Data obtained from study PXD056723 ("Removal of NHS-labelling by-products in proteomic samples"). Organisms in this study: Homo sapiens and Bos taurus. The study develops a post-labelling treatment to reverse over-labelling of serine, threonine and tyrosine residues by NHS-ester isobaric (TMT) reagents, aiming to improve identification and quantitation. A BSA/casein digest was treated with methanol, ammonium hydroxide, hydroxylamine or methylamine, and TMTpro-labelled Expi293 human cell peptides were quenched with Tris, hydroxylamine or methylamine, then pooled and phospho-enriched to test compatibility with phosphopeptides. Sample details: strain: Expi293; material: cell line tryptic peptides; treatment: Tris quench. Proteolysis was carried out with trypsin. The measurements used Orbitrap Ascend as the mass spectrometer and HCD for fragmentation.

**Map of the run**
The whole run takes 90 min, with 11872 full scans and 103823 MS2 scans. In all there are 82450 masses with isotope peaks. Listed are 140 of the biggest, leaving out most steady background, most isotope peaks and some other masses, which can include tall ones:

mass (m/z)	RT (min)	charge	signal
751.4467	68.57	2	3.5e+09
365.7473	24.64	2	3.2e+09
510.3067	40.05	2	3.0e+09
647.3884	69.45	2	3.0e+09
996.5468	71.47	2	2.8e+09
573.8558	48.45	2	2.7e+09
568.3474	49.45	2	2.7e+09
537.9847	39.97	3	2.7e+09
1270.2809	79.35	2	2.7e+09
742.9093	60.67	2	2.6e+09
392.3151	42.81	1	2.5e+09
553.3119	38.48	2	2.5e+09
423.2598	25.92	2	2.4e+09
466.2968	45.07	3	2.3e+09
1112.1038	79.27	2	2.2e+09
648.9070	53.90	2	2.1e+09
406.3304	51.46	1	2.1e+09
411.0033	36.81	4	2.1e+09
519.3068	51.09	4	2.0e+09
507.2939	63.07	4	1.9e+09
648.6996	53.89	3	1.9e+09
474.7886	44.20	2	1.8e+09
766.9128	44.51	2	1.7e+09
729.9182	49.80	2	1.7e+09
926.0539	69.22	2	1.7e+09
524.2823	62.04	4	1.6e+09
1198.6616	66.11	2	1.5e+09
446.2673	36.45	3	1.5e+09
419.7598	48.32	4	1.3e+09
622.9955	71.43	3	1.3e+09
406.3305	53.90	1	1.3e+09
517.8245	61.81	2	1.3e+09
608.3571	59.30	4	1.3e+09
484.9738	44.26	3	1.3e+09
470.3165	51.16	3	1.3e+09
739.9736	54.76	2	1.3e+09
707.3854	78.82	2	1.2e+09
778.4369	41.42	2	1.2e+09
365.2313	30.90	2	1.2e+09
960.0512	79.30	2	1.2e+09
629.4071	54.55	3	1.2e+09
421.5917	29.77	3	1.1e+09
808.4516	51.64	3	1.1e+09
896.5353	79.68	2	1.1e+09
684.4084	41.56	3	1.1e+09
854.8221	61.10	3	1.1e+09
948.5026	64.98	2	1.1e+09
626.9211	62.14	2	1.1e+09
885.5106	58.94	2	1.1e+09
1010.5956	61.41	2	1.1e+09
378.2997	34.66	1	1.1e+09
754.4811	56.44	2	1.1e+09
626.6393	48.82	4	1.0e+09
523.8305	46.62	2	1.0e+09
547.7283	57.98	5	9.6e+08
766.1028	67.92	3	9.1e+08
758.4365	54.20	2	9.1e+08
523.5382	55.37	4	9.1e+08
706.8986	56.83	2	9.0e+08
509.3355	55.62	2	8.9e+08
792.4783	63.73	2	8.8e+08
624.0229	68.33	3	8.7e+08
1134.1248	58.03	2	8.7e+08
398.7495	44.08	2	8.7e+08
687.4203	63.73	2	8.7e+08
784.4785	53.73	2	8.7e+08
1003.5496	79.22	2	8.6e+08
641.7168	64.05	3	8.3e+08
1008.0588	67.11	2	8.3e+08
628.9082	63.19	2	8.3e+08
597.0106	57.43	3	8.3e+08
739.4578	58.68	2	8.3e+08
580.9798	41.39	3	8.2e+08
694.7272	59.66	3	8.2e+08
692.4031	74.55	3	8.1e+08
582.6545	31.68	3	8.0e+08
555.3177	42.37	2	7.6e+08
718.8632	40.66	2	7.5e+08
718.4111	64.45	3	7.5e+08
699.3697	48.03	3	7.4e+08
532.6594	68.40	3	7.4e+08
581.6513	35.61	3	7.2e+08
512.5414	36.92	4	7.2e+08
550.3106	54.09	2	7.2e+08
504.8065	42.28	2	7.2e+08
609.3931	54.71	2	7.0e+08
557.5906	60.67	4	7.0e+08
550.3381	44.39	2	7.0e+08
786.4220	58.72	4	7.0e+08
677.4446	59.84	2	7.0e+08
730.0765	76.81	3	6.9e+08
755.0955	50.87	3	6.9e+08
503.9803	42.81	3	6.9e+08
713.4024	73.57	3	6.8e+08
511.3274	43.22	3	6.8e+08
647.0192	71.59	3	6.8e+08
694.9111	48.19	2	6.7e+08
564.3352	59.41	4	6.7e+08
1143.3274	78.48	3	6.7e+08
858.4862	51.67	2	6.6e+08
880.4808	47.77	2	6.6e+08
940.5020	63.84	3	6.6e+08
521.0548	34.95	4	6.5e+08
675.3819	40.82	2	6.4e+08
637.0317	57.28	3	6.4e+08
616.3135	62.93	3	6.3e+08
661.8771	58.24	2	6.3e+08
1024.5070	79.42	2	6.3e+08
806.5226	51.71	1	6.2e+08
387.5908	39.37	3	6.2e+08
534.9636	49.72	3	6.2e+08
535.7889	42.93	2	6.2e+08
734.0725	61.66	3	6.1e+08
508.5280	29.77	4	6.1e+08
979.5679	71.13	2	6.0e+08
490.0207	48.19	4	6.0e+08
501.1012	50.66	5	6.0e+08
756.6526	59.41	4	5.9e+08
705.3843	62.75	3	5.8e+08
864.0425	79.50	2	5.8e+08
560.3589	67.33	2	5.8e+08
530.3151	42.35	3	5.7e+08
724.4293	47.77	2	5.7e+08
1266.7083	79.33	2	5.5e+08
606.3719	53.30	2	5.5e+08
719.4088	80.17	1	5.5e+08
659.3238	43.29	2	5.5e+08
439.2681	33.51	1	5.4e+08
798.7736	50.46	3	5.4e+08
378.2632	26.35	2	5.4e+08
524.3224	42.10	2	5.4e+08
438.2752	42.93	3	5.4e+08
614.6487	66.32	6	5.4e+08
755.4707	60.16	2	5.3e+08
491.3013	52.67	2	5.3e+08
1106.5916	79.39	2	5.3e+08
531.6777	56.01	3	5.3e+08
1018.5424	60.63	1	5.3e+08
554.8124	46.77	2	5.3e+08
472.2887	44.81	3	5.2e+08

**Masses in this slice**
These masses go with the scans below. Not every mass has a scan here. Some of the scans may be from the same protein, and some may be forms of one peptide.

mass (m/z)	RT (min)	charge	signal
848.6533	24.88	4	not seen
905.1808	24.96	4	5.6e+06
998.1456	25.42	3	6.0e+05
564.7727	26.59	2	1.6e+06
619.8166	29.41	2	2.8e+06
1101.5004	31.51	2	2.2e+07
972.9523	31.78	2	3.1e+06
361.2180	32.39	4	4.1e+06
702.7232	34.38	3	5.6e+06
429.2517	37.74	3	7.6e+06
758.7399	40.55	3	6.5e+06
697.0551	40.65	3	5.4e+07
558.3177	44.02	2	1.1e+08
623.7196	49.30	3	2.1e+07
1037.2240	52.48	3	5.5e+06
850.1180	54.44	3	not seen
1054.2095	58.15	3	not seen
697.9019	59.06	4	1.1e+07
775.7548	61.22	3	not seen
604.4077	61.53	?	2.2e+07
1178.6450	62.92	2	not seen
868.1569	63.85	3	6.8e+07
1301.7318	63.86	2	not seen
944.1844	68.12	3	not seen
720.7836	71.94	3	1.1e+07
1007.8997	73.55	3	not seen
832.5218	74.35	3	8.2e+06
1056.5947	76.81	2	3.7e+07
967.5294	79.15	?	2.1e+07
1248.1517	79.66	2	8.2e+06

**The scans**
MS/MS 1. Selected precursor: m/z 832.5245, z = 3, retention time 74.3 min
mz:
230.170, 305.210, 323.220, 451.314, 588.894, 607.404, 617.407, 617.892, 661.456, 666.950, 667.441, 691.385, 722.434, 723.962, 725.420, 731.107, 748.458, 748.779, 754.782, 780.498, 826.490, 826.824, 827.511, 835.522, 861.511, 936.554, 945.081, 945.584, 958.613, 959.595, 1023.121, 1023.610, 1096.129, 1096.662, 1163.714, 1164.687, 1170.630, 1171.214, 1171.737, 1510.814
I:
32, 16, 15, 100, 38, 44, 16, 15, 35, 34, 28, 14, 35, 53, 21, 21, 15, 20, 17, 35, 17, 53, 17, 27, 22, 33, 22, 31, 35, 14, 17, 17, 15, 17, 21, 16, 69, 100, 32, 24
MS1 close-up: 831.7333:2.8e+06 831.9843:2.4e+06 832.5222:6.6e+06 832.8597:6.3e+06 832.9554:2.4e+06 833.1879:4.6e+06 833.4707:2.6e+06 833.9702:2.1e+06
Identified fragments:
451.314  y1 +K[TMTpro]
607.404  y3 +GV
722.434  y4 +D
835.522  y5 +L
936.554  y6 +T
1163.714  y8 +NL
588.894  b6++
617.407  b7++ +G
666.950  b8++ +V
723.962  b9++ +N
780.498  b10++ +L
945.081  b13++ +TLD
1023.121  b15++ +GV
305.210  whole tag
945.584  b13++ iso1
Suggested sequence: [TMTpro]-GK[TMTpro]LGLVGVNLTLDGVK[TMTpro] - 99%

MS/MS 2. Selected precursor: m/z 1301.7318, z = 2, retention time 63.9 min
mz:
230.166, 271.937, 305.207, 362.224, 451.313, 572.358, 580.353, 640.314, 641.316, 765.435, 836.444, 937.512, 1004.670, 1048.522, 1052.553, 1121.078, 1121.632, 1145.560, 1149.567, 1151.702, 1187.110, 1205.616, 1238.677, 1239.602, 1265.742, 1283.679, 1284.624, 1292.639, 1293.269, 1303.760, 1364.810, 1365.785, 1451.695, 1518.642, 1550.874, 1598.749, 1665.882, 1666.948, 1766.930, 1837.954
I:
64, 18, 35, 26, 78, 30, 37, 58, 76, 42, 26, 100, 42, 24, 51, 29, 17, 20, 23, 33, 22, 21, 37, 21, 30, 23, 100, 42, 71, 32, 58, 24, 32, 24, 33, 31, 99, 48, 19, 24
Identified fragments:
451.313  y1 +K[TMTpro]
580.353  y2 +E
765.435  y4 +GQ
937.512  y6 +TA
1052.553  y7 +D
362.224  b1 +[TMTpro]-G
572.358  b3 +PI
1004.670  b4 +K[TMTpro]
1364.810  b7 +FNV
Suggested sequence: [TMTpro]-GPIK[TMTpro]FNVWDTAGQEK[TMTpro] - 90%

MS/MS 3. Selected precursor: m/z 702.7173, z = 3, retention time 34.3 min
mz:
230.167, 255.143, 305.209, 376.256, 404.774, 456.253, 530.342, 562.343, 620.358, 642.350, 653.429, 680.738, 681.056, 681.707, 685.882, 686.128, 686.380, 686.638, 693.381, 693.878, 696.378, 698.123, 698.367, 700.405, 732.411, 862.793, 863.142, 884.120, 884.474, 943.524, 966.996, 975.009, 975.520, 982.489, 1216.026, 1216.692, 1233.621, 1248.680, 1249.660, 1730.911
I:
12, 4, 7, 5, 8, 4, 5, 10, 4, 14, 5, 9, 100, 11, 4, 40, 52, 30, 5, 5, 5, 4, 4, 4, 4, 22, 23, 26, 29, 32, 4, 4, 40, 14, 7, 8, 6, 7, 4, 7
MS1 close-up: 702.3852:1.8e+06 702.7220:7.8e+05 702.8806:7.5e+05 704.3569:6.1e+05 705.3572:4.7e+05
Identified fragments:
456.253  y4
642.350  y6 +SV
982.489  y9 +PQD
376.256  b1 +[TMTpro]-A
404.774  b2++ +K[TMTpro]
562.343  b5++ +PAM[Oxidation]
732.411  b8++ +PQD
255.143  y2-NH3
1233.621  y12-CH4SO
681.056  precursor-CH4SO+++
696.378  precursor-H2O+++
Suggested sequence: [TMTpro]-AK[TMTpro]PAM[Oxidation]PQDSVPSPR isolated at M+1 - 40% / anything else - 60%

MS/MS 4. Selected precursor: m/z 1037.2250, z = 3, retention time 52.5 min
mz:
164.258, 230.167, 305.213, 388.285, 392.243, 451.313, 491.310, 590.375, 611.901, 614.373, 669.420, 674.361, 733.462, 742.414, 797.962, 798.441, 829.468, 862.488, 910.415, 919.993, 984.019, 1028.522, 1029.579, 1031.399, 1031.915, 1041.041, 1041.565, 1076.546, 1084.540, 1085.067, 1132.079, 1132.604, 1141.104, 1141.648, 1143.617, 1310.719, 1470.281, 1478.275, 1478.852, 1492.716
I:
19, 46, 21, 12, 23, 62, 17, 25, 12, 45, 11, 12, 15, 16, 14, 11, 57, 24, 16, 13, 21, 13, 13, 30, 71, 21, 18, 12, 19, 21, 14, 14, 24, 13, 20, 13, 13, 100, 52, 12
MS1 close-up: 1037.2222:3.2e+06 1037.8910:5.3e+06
Identified fragments:
451.313  y1 +K[TMTpro]
614.373  y2 +Y
829.468  y4 +SQ
1029.579  y6 +SI
1143.617  y7 +N
392.243  b1 +[TMTpro]-S
491.310  b2 +V
590.375  b3 +V
611.901  b6++ +SLK[TMTpro]
797.962  b9++ +NEE
862.488  b10++ +E
984.019  b12++ +NE
1041.041  b13++ +N
1084.540  b14++ +S
1141.104  b15++ +I
1132.079  b15-H2O++
1132.604  b15-NH3++
305.213  whole tag
Suggested sequence: [TMTpro]-SVVSLK[TMTpro]NEEENENSISQYK[TMTpro] - 99%

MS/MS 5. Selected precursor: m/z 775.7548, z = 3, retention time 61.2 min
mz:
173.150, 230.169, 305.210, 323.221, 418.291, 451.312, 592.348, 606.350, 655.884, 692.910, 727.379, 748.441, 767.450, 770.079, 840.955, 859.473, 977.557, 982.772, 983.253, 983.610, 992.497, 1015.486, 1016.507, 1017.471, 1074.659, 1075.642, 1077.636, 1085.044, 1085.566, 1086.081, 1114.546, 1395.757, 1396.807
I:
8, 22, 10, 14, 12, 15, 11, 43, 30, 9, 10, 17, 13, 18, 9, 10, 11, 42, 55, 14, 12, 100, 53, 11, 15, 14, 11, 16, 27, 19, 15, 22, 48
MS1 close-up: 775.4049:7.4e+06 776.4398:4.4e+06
Identified fragments:
1015.486  y8
1114.546  y9 +V
748.441  b5
606.350  b9++
655.884  b10++ +V
770.079  precursor-NH3+++
305.210  whole tag
Suggested sequence: [TMTpro]-TVVSGLVNHVPLEQMQNR - 60% / anything else - 40%

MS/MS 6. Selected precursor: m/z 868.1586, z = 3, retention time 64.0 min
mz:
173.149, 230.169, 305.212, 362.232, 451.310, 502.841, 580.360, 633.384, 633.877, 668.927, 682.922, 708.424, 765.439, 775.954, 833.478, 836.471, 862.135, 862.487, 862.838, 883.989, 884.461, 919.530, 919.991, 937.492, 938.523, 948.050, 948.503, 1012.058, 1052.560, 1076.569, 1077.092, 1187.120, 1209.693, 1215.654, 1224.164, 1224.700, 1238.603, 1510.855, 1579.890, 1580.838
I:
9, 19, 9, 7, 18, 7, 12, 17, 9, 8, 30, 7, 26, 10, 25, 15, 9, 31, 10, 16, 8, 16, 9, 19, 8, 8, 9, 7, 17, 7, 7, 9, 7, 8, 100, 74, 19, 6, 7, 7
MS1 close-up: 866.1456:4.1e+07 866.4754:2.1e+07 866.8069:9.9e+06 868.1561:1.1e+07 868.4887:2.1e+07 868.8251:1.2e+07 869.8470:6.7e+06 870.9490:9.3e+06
Same neutral mass as scan 2, at another charge and at about the same time. Recurring here: that scan's b1, y2, y4 and y7.
Identified fragments:
580.360  y2 +EK[TMTpro]
708.424  y3 +Q
765.439  y4 +G
836.471  y5 +A
1052.560  y7 +DT
362.232  b1 +[TMTpro]-G
502.841  b4++ +PIK[TMTpro]
682.922  b7++ +FNV
833.478  b9++ +WD
919.530  b11++ +TA
948.050  b12++ +G
1012.058  b13++ +Q
1076.569  b14++ +E
862.487  precursor-NH3+++
305.212  whole tag
Suggested sequence: [TMTpro]-GPIK[TMTpro]FNVWDTAGQEK[TMTpro] - 99%

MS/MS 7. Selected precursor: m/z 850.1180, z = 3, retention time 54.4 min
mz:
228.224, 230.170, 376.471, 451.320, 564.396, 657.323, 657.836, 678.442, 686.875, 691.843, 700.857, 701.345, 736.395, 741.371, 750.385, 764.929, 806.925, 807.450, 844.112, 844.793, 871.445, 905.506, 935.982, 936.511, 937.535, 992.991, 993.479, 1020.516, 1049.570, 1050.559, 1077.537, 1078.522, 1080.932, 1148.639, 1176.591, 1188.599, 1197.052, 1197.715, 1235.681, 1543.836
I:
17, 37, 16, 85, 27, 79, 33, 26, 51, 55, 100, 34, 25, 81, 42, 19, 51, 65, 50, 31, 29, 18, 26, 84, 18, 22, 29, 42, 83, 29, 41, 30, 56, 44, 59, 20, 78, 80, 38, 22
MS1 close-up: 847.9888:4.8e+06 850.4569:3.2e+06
Identified fragments:
451.320  y1 +K[TMTpro]
564.396  y2 +I
678.442  y3 +N
764.929  y11++
905.506  b5
1020.516  b6 +D
1077.537  b7 +G
1176.591  b8 +V
657.323  b9++ +H
700.857  b10++ +S
750.385  b11++ +V
806.925  b12++ +I
871.445  b13++ +E
935.982  b14++ +E
992.991  b15++ +N
1049.570  y16-H2O++
691.843  b10-H2O++
741.371  b11-H2O++
844.112  precursor-H2O+++
Suggested sequence: [TMTpro]-QLTEEDGVHSVIEENIK[TMTpro] - 99%

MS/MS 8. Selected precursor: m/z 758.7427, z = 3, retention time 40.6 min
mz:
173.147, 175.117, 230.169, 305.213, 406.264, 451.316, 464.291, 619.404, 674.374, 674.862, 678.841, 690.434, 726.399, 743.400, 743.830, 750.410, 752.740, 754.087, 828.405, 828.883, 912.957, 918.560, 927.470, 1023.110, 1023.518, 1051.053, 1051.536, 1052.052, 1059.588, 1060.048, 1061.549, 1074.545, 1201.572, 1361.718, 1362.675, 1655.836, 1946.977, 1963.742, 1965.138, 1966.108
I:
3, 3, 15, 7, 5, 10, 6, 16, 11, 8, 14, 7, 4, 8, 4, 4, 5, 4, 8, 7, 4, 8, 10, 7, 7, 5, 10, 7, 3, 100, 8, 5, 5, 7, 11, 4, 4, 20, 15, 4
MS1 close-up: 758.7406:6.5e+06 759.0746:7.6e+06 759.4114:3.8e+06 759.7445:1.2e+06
Identified fragments:
451.316  y1 +K[TMTpro]
619.404  y3 +PA
690.434  y4 +A
918.560  y6 +EV
674.374  y10++
406.264  b1 +[TMTpro]-T
927.470  b6
678.841  b10++
1655.836  b13 +EVA
828.405  b13++
752.740  precursor-H2O+++
305.213  whole tag
Suggested sequence: [TMTpro]-TASFSESRADEVAPAK[TMTpro] - 90%

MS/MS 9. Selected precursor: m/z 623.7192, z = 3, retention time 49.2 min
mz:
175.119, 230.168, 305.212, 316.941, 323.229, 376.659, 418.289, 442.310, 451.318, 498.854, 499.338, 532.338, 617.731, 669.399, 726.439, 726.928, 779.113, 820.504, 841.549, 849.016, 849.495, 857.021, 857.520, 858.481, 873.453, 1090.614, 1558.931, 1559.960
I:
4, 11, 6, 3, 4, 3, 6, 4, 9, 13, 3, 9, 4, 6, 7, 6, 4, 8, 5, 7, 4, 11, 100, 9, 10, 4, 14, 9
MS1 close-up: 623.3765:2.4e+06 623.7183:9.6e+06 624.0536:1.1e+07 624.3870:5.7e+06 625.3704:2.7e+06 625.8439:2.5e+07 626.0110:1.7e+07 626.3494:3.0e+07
Identified fragments:
451.318  y1 +K[TMTpro]
442.310  y2++ +K[TMTpro]
498.854  y3++ +I
726.439  y7++
418.289  b1 +[TMTpro]-L
532.338  b2 +N
873.453  b5 +PED
617.731  precursor-H2O+++
305.212  whole tag
Suggested sequence: [TMTpro]-LNPEDIK[TMTpro]K[TMTpro] - 90%

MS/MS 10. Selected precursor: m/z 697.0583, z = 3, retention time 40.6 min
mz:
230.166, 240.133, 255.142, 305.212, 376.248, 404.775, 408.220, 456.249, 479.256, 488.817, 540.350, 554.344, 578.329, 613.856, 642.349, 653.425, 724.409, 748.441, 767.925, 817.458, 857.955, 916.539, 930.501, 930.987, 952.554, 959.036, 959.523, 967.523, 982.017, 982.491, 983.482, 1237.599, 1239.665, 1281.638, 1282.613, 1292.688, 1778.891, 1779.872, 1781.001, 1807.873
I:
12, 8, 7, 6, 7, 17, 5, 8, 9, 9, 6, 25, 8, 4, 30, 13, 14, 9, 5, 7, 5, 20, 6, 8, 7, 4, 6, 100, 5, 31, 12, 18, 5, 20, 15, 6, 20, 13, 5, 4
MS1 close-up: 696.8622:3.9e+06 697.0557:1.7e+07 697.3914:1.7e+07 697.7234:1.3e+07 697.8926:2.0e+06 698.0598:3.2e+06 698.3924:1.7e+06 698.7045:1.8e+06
Identified fragments:
456.249  y4
642.349  y6 +SV
982.491  y9 +PQD
1281.638  y12 +PAM
376.248  b1 +[TMTpro]-A
404.775  b2++ +K[TMTpro]
488.817  b4++ +PA
554.344  b5++ +M
724.409  b8++ +PQD
767.925  b9++ +S
817.458  b10++ +V
255.142  y2-NH3
305.212  whole tag
Suggested sequence: [TMTpro]-AK[TMTpro]PAMPQDSVPSPR - 99%

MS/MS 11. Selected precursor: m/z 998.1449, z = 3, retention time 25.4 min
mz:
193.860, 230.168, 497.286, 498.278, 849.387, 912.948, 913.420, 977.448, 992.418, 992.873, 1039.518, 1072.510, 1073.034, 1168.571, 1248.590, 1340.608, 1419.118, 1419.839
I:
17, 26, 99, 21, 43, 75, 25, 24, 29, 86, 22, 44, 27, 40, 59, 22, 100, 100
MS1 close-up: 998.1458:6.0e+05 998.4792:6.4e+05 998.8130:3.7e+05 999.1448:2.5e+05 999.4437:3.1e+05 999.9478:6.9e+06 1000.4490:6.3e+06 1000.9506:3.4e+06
Identified fragments:
497.286  y4
1039.518  y9
1168.571  y10 +E
1340.608  y12 +GD
849.387  b5
912.948  b11++
977.448  b12++ +E
1248.590  b17++
Suggested sequence: [TMTpro]-GNEEDK[TMTpro]ENQGDETQGQQPPQR - 90%

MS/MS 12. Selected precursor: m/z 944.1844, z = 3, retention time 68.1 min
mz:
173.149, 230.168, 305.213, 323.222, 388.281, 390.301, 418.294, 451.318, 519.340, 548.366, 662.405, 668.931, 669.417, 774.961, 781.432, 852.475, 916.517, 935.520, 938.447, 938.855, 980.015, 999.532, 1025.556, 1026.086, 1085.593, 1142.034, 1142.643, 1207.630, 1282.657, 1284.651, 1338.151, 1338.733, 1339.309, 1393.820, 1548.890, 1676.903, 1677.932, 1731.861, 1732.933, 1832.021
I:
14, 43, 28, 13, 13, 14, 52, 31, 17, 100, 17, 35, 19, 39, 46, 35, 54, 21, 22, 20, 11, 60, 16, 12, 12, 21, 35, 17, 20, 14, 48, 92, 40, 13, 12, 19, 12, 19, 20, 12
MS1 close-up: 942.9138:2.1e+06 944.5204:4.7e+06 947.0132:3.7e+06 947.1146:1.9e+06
Identified fragments:
451.318  y1 +K[TMTpro]
548.366  y2 +P
662.405  y3 +N
668.931  y6++ +K[TMTpro]EL
1548.890  y8 +PD
774.961  y8++
1677.932  y9 +E
1832.021  y11 +PG
916.517  y11++
1025.556  y13++ +AF
418.294  b1 +[TMTpro]-I
519.340  b2 +T
781.432  b4 +FD
852.475  b5 +A
999.532  b6 +F
1282.657  b9 +PGE
390.301  a1
305.213  whole tag
Suggested sequence: [TMTpro]-ITFDAFPGEPDK[TMTpro]ELNPK[TMTpro] - 99%

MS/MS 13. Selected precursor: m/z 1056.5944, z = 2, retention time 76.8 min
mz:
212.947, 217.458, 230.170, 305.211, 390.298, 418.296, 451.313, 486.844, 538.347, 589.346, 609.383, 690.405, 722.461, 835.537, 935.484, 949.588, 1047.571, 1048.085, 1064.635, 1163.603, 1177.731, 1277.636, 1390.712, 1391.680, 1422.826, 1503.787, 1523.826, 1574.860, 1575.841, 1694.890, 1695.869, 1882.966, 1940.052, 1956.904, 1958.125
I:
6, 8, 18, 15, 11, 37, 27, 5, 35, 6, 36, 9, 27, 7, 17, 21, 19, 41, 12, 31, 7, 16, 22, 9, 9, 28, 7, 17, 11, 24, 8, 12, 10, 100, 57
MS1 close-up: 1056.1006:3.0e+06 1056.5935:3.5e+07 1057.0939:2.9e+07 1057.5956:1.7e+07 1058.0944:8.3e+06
Identified fragments:
451.313  y1 +K[TMTpro]
538.347  y2 +S
609.383  y3 +A
722.461  y4 +L
835.537  y5 +I
949.588  y6 +N
1064.635  y7 +D
1523.826  y12
1694.890  y14 +GN
418.296  b1 +[TMTpro]-I
589.346  b3 +GN
690.405  b4 +T
935.484  b7 +GGM
1163.603  b9 +LD
1277.636  b10 +N
1390.712  b11 +I
1503.787  b12 +L
1574.860  b13 +A
390.298  a1
1047.571  precursor-H2O++
1048.085  precursor-NH3++
305.211  whole tag
Suggested sequence: [TMTpro]-IGNTGGMLDNILASK[TMTpro] - 99%

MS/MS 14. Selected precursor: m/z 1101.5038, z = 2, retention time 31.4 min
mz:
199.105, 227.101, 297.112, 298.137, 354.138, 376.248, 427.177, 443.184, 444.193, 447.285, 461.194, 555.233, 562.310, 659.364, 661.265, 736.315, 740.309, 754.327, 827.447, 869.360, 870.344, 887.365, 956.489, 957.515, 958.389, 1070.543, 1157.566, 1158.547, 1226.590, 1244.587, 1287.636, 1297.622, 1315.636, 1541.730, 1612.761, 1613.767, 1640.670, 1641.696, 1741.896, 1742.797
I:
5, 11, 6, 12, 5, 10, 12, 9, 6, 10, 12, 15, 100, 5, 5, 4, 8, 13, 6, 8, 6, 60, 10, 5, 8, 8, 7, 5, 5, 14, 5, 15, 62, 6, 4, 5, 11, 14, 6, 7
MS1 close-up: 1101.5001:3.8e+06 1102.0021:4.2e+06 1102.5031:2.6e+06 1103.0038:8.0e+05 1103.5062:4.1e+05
Identified fragments:
461.194  y5
661.265  y7 +AE
887.365  y9 +PE
958.389  y10 +A
1640.670  y17
376.248  b1 +[TMTpro]-A
447.285  b2 +A
562.310  b3 +D
659.364  b4 +P
827.447  b6 +PA
956.489  b7 +E
1070.543  b8 +N
1157.566  b9 +S
1244.587  b10 +S
1315.636  b11 +A
1541.730  b13 +PE
1612.761  b14 +A
443.184  y5-H2O
869.360  y9-H2O
870.344  y9-NH3
1226.590  b10-H2O
1297.622  b11-H2O
1287.636  a11
199.105  internal PE-CO
227.101  internal PE
298.137  internal PAE
427.177  internal PEAE
555.233  internal PEAEQ
1613.767  b14 iso1
Suggested sequence: [TMTpro]-AADPPAENSSAPEAEQGGAE - 99%

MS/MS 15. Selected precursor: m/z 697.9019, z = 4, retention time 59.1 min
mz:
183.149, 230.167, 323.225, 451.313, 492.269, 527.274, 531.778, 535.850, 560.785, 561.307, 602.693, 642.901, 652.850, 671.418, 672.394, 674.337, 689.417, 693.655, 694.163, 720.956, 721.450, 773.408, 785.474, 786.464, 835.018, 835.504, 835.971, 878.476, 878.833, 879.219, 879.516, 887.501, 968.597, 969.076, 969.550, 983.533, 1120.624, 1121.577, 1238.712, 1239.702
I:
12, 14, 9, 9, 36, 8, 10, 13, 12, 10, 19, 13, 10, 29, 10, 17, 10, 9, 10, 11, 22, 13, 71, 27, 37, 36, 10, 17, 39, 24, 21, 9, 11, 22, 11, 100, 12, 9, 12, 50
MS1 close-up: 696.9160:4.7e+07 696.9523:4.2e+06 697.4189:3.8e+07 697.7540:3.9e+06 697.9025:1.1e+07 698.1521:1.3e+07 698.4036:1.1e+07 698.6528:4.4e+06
Identified fragments:
527.274  y4
674.337  y5 +F
773.408  y6 +V
983.533  y8 +PL
492.269  y8++
535.850  b4++
642.901  b6++ +TL
671.418  b7++ +G
720.956  b8++ +V
785.474  b9++ +E
835.018  b10++ +V
602.693  b11+++ +H
693.655  precursor-NH3++++
Suggested sequence: [TMTpro]-K[TMTpro]YVATLGVEVHPLVFHTNR - 99%

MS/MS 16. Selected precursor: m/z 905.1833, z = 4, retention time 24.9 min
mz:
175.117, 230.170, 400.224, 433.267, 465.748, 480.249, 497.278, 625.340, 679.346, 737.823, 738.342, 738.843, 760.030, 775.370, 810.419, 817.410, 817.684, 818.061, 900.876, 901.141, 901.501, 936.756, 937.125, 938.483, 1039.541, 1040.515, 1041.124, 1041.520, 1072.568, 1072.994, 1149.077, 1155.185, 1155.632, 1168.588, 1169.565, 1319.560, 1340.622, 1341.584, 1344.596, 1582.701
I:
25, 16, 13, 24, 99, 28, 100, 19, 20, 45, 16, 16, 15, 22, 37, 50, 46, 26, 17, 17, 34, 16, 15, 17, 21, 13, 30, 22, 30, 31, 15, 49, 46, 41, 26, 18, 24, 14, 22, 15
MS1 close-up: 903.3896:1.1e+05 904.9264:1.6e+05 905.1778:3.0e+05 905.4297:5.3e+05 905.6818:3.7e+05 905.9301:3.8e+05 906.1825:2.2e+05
Relative to scan 11, the neutral mass is about 625.29 Da heavier. The peaks in common include scan 11's y4, y9, y10 and y12.
Identified fragments:
175.117  y1 +R
400.224  y3 +PQ
497.278  y4 +P
625.340  y5 +Q
810.419  y7 +GQ
938.483  y8 +Q
1039.541  y9 +T
1168.588  y10 +E
1340.622  y12 +GD
1582.701  y14 +NQ
433.267  b1 +[TMTpro]-Q
465.748  b5++
679.346  b12+++
760.030  b14+++ +NQ
817.410  b16+++ +GD
480.249  y4-NH3
Suggested sequence: [TMTpro]-QPREDGNEEDK[TMTpro]ENQGDETQGQQPPQR - 90%

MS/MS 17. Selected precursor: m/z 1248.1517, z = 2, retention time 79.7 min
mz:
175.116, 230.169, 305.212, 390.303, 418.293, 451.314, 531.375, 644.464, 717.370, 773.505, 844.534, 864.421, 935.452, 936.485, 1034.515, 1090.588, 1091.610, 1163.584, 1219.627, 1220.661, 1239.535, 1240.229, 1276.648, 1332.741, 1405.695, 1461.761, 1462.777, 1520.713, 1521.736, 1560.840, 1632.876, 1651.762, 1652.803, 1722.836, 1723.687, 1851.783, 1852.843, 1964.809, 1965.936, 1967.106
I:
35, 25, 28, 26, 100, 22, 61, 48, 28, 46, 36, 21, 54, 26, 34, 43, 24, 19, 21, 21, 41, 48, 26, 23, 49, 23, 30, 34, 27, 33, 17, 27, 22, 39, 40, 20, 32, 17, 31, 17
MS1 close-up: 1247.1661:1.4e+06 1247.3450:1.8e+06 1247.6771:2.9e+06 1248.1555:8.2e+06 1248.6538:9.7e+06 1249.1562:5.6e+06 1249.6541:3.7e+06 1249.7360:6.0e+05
Identified fragments:
175.116  y1 +R
717.370  y6
864.421  y7 +F
935.452  y8 +A
1034.515  y9 +V
1163.584  y10 +E
1276.648  y11 +L
1405.695  y12 +E
1520.713  y13 +D
1651.762  y14 +M
1722.836  y15 +A
418.293  b1 +[TMTpro]-L
531.375  b2 +L
644.464  b3 +L
773.505  b4 +E
844.534  b5 +A
1090.588  b7 +MD
1219.627  b8 +E
1332.741  b9 +L
1461.761  b10 +E
1560.840  b11 +V
390.303  a1
305.212  whole tag
Suggested sequence: [TMTpro]-LLLEAMDELEVAFNNTNVR - 99%

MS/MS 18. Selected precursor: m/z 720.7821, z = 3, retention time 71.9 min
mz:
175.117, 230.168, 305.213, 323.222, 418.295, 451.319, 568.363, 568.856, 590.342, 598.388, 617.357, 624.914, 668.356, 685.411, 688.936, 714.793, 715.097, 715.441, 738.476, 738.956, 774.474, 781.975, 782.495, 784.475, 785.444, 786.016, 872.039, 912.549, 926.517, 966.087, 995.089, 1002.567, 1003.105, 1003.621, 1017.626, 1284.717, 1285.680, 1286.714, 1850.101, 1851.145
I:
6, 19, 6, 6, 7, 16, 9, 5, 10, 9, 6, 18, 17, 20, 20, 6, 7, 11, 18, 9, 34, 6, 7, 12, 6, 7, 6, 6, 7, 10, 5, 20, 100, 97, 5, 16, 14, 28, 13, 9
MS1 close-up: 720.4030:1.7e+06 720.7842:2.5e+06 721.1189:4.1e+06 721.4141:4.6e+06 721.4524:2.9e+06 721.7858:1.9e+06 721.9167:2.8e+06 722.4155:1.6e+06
Identified fragments:
451.319  y1 +K[TMTpro]
598.388  y2 +F
685.411  y3 +S
784.475  y4 +V
912.549  y5 +Q
786.016  y8++ +K[TMTpro]IL
872.039  y10++ +GD
418.295  b1 +[TMTpro]-L
590.342  b3 +GD
568.363  b5++ +K[TMTpro]I
624.914  b6++ +L
688.936  b7++ +Q
738.476  b8++ +V
714.793  precursor-H2O+++
305.213  whole tag
Suggested sequence: [TMTpro]-LGDK[TMTpro]ILQVSFK[TMTpro] - 99%

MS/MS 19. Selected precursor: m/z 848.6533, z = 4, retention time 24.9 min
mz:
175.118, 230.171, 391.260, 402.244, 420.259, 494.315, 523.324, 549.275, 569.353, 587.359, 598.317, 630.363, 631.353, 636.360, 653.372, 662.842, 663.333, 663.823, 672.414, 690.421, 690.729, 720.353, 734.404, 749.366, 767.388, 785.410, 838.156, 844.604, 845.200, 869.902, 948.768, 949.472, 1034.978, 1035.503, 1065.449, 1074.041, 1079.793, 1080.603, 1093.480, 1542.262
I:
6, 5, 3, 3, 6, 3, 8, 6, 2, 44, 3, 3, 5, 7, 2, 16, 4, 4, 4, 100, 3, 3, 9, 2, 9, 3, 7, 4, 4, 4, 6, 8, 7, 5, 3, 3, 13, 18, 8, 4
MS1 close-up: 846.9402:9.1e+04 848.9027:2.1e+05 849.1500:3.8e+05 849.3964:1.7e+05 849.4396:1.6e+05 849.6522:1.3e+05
Identified fragments: -
Suggested sequence: unassigned

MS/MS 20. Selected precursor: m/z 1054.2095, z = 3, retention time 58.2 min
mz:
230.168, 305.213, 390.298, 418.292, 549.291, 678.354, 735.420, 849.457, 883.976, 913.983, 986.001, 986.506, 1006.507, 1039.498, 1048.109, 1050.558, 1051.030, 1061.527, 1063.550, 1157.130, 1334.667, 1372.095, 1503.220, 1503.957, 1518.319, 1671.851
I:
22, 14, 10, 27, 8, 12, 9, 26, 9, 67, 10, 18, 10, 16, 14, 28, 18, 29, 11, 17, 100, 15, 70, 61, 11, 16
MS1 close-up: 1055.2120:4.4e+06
Identified fragments:
678.354  y5
1006.507  y8 +TVQ
1063.550  y9 +G
1334.667  y12 +PSS
883.976  y13++ +K[TMTpro]
1050.558  y16++ +EGF
418.292  b1 +[TMTpro]-I
735.420  b4 +TSE
849.457  b5 +N
1061.527  b7 +PD
913.983  b11++
390.298  a1
305.213  whole tag
Suggested sequence: [TMTpro]-ITSENPDEGFK[TMTpro]PSSGTVQELNFR - 90%

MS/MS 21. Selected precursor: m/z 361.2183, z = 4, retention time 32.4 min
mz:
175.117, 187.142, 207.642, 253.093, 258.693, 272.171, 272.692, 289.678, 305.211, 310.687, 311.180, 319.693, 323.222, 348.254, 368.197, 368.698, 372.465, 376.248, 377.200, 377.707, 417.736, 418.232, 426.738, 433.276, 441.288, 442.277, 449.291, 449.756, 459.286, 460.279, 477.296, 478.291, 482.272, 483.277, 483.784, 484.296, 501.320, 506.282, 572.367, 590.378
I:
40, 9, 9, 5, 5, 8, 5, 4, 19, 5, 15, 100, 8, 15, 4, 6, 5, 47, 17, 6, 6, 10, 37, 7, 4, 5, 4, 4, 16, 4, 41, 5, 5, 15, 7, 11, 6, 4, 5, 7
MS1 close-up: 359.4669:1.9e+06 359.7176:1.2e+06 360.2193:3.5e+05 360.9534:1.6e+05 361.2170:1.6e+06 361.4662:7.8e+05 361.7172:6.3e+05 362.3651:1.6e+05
Identified fragments:
175.117  y1 +R
501.320  y4 +GIR
319.693  y5++ +H
426.738  y7++ +VD
483.277  y8++ +L
376.248  b1 +[TMTpro]-A
477.296  b2 +T
590.378  b3 +L
484.296  y4-NH3
311.180  y5-NH3++
368.197  y6-H2O++
417.736  y7-H2O++
459.286  b2-H2O
572.367  b3-H2O
348.254  a1
253.093  internal DH
305.211  whole tag
Suggested sequence: [TMTpro]-ATLVDHGIRR - 98%

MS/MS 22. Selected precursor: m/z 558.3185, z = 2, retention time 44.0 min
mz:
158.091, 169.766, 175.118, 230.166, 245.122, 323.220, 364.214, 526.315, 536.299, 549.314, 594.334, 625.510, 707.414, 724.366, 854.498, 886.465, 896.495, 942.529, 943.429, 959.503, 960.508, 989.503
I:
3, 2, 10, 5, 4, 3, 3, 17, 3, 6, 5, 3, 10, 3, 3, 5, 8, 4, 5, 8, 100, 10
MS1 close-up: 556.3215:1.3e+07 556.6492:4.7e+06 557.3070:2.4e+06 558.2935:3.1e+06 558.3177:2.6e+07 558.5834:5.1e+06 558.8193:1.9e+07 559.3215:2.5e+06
Identified fragments:
175.118  y1 +R
594.334  b3 +[TMTpro]-STT
707.414  b4 +L
854.498  b5 +F
158.091  y1-NH3
245.122  y2-NH3
549.314  precursor-H2O++
Suggested sequence: [TMTpro]-STTLFSR - 75% / anything else - 25%

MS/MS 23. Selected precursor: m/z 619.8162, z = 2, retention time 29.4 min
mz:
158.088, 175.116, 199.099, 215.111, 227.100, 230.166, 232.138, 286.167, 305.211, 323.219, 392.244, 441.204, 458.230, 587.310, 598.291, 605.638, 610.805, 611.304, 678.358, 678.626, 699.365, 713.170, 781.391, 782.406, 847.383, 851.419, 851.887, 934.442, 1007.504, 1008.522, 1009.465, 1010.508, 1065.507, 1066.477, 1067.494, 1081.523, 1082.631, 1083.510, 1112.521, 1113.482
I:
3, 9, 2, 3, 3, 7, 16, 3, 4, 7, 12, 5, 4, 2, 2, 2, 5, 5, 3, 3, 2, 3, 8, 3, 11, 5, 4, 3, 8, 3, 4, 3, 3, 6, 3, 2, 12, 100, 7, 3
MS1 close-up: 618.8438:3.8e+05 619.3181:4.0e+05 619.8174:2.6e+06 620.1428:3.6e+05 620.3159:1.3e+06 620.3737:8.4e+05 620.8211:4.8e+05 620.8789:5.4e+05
Identified fragments:
175.116  y1 +R
232.138  y2 +G
458.230  y4 +PE
847.383  y7 +PEY
392.244  b1 +[TMTpro]-S
781.391  b4 +PEY
158.088  y1-NH3
215.111  y2-NH3
441.204  y4-NH3
610.805  precursor-H2O++
611.304  precursor-NH3++
305.211  whole tag
Suggested sequence: [TMTpro]-SPEYPEGR - 99%

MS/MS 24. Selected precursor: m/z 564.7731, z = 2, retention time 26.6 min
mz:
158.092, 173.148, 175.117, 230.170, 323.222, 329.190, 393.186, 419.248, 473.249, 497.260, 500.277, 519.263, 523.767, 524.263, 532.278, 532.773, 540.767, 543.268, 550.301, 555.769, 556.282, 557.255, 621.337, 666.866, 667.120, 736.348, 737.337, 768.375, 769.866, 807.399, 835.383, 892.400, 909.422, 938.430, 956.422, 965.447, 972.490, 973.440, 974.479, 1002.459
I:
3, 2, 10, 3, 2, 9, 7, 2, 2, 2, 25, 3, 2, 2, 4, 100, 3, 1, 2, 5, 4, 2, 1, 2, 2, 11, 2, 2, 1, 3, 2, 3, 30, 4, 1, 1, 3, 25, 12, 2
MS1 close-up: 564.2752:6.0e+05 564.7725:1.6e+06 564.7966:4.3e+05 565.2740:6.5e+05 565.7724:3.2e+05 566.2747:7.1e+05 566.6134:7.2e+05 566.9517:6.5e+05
Identified fragments:
175.117  y1 +R
393.186  y3 +AM[Oxidation]
419.248  b1 +[TMTpro]-N
550.301  b2 +M
621.337  b3 +A
736.348  b4 +D
807.399  b5 +A
158.092  y1-NH3
329.190  y3-CH4SO
532.278  b2-H2O
532.773  precursor-CH4SO++
555.769  precursor-H2O++
Suggested sequence: [TMTpro]-NMADAM[Oxidation]R - 99%

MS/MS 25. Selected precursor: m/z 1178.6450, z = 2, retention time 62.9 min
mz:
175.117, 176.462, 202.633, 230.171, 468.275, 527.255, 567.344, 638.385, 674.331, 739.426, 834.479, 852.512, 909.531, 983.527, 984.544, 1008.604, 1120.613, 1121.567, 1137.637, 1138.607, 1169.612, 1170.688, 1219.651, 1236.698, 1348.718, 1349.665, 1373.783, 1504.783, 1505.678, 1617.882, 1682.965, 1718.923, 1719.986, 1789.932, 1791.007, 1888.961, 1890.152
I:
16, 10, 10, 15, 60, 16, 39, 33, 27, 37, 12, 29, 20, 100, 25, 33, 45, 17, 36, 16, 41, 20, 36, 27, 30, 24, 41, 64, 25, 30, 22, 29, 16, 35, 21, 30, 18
Identified fragments:
175.117  y1 +R
527.255  y4 +HTN
674.331  y5 +F
983.527  y8 +PLV
1120.613  y9 +H
1219.651  y10 +V
1348.718  y11 +E
1504.783  y13 +GV
1617.882  y14 +L
1718.923  y15 +T
1789.932  y16 +A
468.275  b1 +[TMTpro]-Y
567.344  b2 +V
638.385  b3 +A
739.426  b4 +T
852.512  b5 +L
909.531  b6 +G
1008.604  b7 +V
1137.637  b8 +E
1236.698  b9 +V
1373.783  b10 +H
1682.965  b13 +PLV
Suggested sequence: [TMTpro]-YVATLGVEVHPLVFHTNR - 99%

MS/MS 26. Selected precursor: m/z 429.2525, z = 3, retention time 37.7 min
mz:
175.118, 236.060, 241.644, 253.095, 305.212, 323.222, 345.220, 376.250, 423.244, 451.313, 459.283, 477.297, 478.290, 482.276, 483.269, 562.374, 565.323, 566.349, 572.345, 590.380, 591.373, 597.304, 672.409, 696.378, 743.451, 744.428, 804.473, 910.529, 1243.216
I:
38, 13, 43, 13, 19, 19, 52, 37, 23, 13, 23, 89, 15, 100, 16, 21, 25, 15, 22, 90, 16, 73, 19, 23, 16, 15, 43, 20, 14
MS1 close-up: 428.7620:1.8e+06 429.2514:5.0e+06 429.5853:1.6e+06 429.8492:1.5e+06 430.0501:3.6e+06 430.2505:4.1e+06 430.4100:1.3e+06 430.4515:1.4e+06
Compared with scan 21, the neutral mass is about 156.11 Da lighter. Recurring here: scan 21's b1, b2, b3 and y1. Moved by the same mass, divided by the ion's charge: scan 21's y4 to 345.220 (y3 here), y5++ to 241.644 (y4++ here).
Identified fragments:
175.118  y1 +R
345.220  y3 +GI
482.276  y4 +H
241.644  y4++
597.304  y5 +D
696.378  y6 +V
376.250  b1 +[TMTpro]-A
477.297  b2 +T
590.380  b3 +L
804.473  b5 +VD
459.283  b2-H2O
423.244  precursor-H2O+++
305.212  whole tag
Suggested sequence: [TMTpro]-ATLVDHGIR - 99%

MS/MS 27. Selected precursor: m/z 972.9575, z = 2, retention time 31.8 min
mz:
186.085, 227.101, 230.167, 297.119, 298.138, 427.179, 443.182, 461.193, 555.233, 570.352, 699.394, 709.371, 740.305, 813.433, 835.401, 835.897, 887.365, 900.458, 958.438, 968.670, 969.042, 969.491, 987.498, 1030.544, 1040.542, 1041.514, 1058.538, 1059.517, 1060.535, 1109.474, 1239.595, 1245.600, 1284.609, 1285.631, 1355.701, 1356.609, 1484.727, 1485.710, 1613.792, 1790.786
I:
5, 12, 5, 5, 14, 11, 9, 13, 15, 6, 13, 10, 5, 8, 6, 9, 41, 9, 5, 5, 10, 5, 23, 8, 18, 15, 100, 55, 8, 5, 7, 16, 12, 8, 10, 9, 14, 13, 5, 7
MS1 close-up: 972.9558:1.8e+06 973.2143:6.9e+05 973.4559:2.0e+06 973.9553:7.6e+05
Relative to scan 14, the neutral mass is about 257.09 Da lighter. Recurring here: that scan's y5 and y9. Moved by the same mass: that scan's b6 to 570.352 (b3 here), b7 to 699.394 (b4 here), b8 to 813.433 (b5 here), b9 to 900.458 (b6 here), b10 to 987.498 (b7 here).
Identified fragments:
461.193  y5
887.365  y9
570.352  b3 +[TMTpro]-PPA
699.394  b4 +E
813.433  b5 +N
900.458  b6 +S
987.498  b7 +S
1058.538  b8 +A
1284.609  b10 +PE
1484.727  b12 +AE
443.182  y5-H2O
969.491  b7-H2O
1040.542  b8-H2O
1041.514  b8-NH3
1030.544  a8
186.085  internal QG
227.101  internal PE
298.138  internal PAE
427.179  internal PEAE
555.233  internal PEAEQ
Suggested sequence: [TMTpro]-PPAENSSAPEAEQGGAE - 90%

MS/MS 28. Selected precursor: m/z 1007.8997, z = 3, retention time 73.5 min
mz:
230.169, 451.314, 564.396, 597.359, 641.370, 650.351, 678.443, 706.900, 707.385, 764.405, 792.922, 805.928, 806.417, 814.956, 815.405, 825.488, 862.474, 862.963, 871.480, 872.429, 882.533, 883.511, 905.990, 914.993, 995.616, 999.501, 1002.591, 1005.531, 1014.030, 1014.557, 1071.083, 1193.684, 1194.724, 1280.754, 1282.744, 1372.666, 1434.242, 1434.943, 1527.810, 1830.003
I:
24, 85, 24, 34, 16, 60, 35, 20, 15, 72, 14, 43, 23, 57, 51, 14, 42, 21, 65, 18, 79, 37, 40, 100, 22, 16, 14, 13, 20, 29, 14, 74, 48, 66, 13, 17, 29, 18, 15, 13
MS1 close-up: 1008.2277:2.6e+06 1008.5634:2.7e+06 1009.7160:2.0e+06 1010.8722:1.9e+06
Identified fragments:
451.314  y1 +K[TMTpro]
564.396  y2 +I
678.443  y3 +N
882.533  y5 +GF
995.616  y6 +L
597.359  y8++ +PT
1280.754  y9 +S
650.351  b6++
706.900  b7++ +I
1527.810  b8 +D
764.405  b8++
814.956  b9++ +T
871.480  b10++ +I
914.993  b11++ +S
1014.030  b13++ +PT
641.370  b6-H2O++
805.928  b9-H2O++
806.417  b9-NH3++
862.474  b10-H2O++
862.963  b10-NH3++
905.990  b11-H2O++
1005.531  b13-NH3++
Suggested sequence: [TMTpro]-K[TMTpro]FNGEDIDTISPTLGFNIK[TMTpro] - 99%

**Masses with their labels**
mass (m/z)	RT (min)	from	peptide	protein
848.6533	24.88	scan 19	no label	-
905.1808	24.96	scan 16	[TMTpro]-QPREDGNEEDK[TMTpro]ENQGDETQGQQPPQR	YBX1
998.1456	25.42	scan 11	[TMTpro]-GNEEDK[TMTpro]ENQGDETQGQQPPQR	YBX1
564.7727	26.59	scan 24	[TMTpro]-NMADAM[Oxidation]R	ACLY
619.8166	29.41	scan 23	[TMTpro]-SPEYPEGR	ACACA
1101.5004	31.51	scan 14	[TMTpro]-AADPPAENSSAPEAEQGGAE	YBX1
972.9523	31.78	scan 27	[TMTpro]-PPAENSSAPEAEQGGAE	YBX1
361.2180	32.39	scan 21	[TMTpro]-ATLVDHGIRR	ACACA
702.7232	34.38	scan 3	[TMTpro]-AK[TMTpro]PAM[Oxidation]PQDSVPSPR isolated at M+1 (only a guess)	ACLY, if the peptide is right
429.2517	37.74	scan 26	[TMTpro]-ATLVDHGIR	ACACA
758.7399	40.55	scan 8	[TMTpro]-TASFSESRADEVAPAK[TMTpro]	ACLY
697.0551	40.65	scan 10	[TMTpro]-AK[TMTpro]PAMPQDSVPSPR	ACLY
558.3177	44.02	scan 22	[TMTpro]-STTLFSR (uncertain)	ACLY, if the peptide is right
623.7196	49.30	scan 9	[TMTpro]-LNPEDIK[TMTpro]K[TMTpro]	ACLY
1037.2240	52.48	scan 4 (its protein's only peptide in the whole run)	[TMTpro]-SVVSLK[TMTpro]NEEENENSISQYK[TMTpro]	MRPS35 (rests on one peptide)
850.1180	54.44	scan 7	[TMTpro]-QLTEEDGVHSVIEENIK[TMTpro]	ACACA
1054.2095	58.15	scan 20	[TMTpro]-ITSENPDEGFK[TMTpro]PSSGTVQELNFR	ACACA (or a close relative)
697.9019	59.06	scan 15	[TMTpro]-K[TMTpro]YVATLGVEVHPLVFHTNR	RAN
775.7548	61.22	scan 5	[TMTpro]-TVVSGLVNHVPLEQMQNR (uncertain)	AIMP1, if the peptide is right
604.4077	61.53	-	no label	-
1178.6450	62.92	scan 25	[TMTpro]-YVATLGVEVHPLVFHTNR	RAN
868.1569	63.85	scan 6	[TMTpro]-GPIK[TMTpro]FNVWDTAGQEK[TMTpro]	RAN
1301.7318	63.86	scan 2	[TMTpro]-GPIK[TMTpro]FNVWDTAGQEK[TMTpro]	RAN
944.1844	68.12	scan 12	[TMTpro]-ITFDAFPGEPDK[TMTpro]ELNPK[TMTpro]	AIMP1
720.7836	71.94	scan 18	[TMTpro]-LGDK[TMTpro]ILQVSFK[TMTpro]	ELAVL1
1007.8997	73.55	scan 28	[TMTpro]-K[TMTpro]FNGEDIDTISPTLGFNIK[TMTpro]	ARL2
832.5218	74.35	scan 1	[TMTpro]-GK[TMTpro]LGLVGVNLTLDGVK[TMTpro]	ACLY
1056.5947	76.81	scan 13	[TMTpro]-IGNTGGMLDNILASK[TMTpro]	ACLY
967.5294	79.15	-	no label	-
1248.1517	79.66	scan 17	[TMTpro]-LLLEAMDELEVAFNNTNVR	ACACA

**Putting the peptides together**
- Scans 1, 8, 9, 10, 13 and 24: 6 peptides of ATP-citrate synthase (ACLY, P53396). These scans cover residues 67-82, 160-167, 453-468, 470-483, 555-561 and 636-650 of its 1101 residues. Scans 3 and 22 may belong here too.
- Scans 2, 6, 15 and 25: 3 peptides of GTP-binding nuclear protein Ran (RAN, P62826). These scans cover residues 38-71 of its 216 residues.
- Scans 7, 17, 20, 21, 23 and 26: 6 peptides of Acetyl-CoA carboxylase 1 (ACACA, Q13085). These scans cover residues 510-532, 1317-1326, 1449-1467, 1668-1675 and 2277-2293 of its 2346 residues. 1 of the peptides could also come from a close relative.
- Scans 11, 14, 16 and 27: 4 peptides of Y-box-binding protein 1 (YBX1, P67809). These scans cover residues 254-279 and 305-324 of its 324 residues.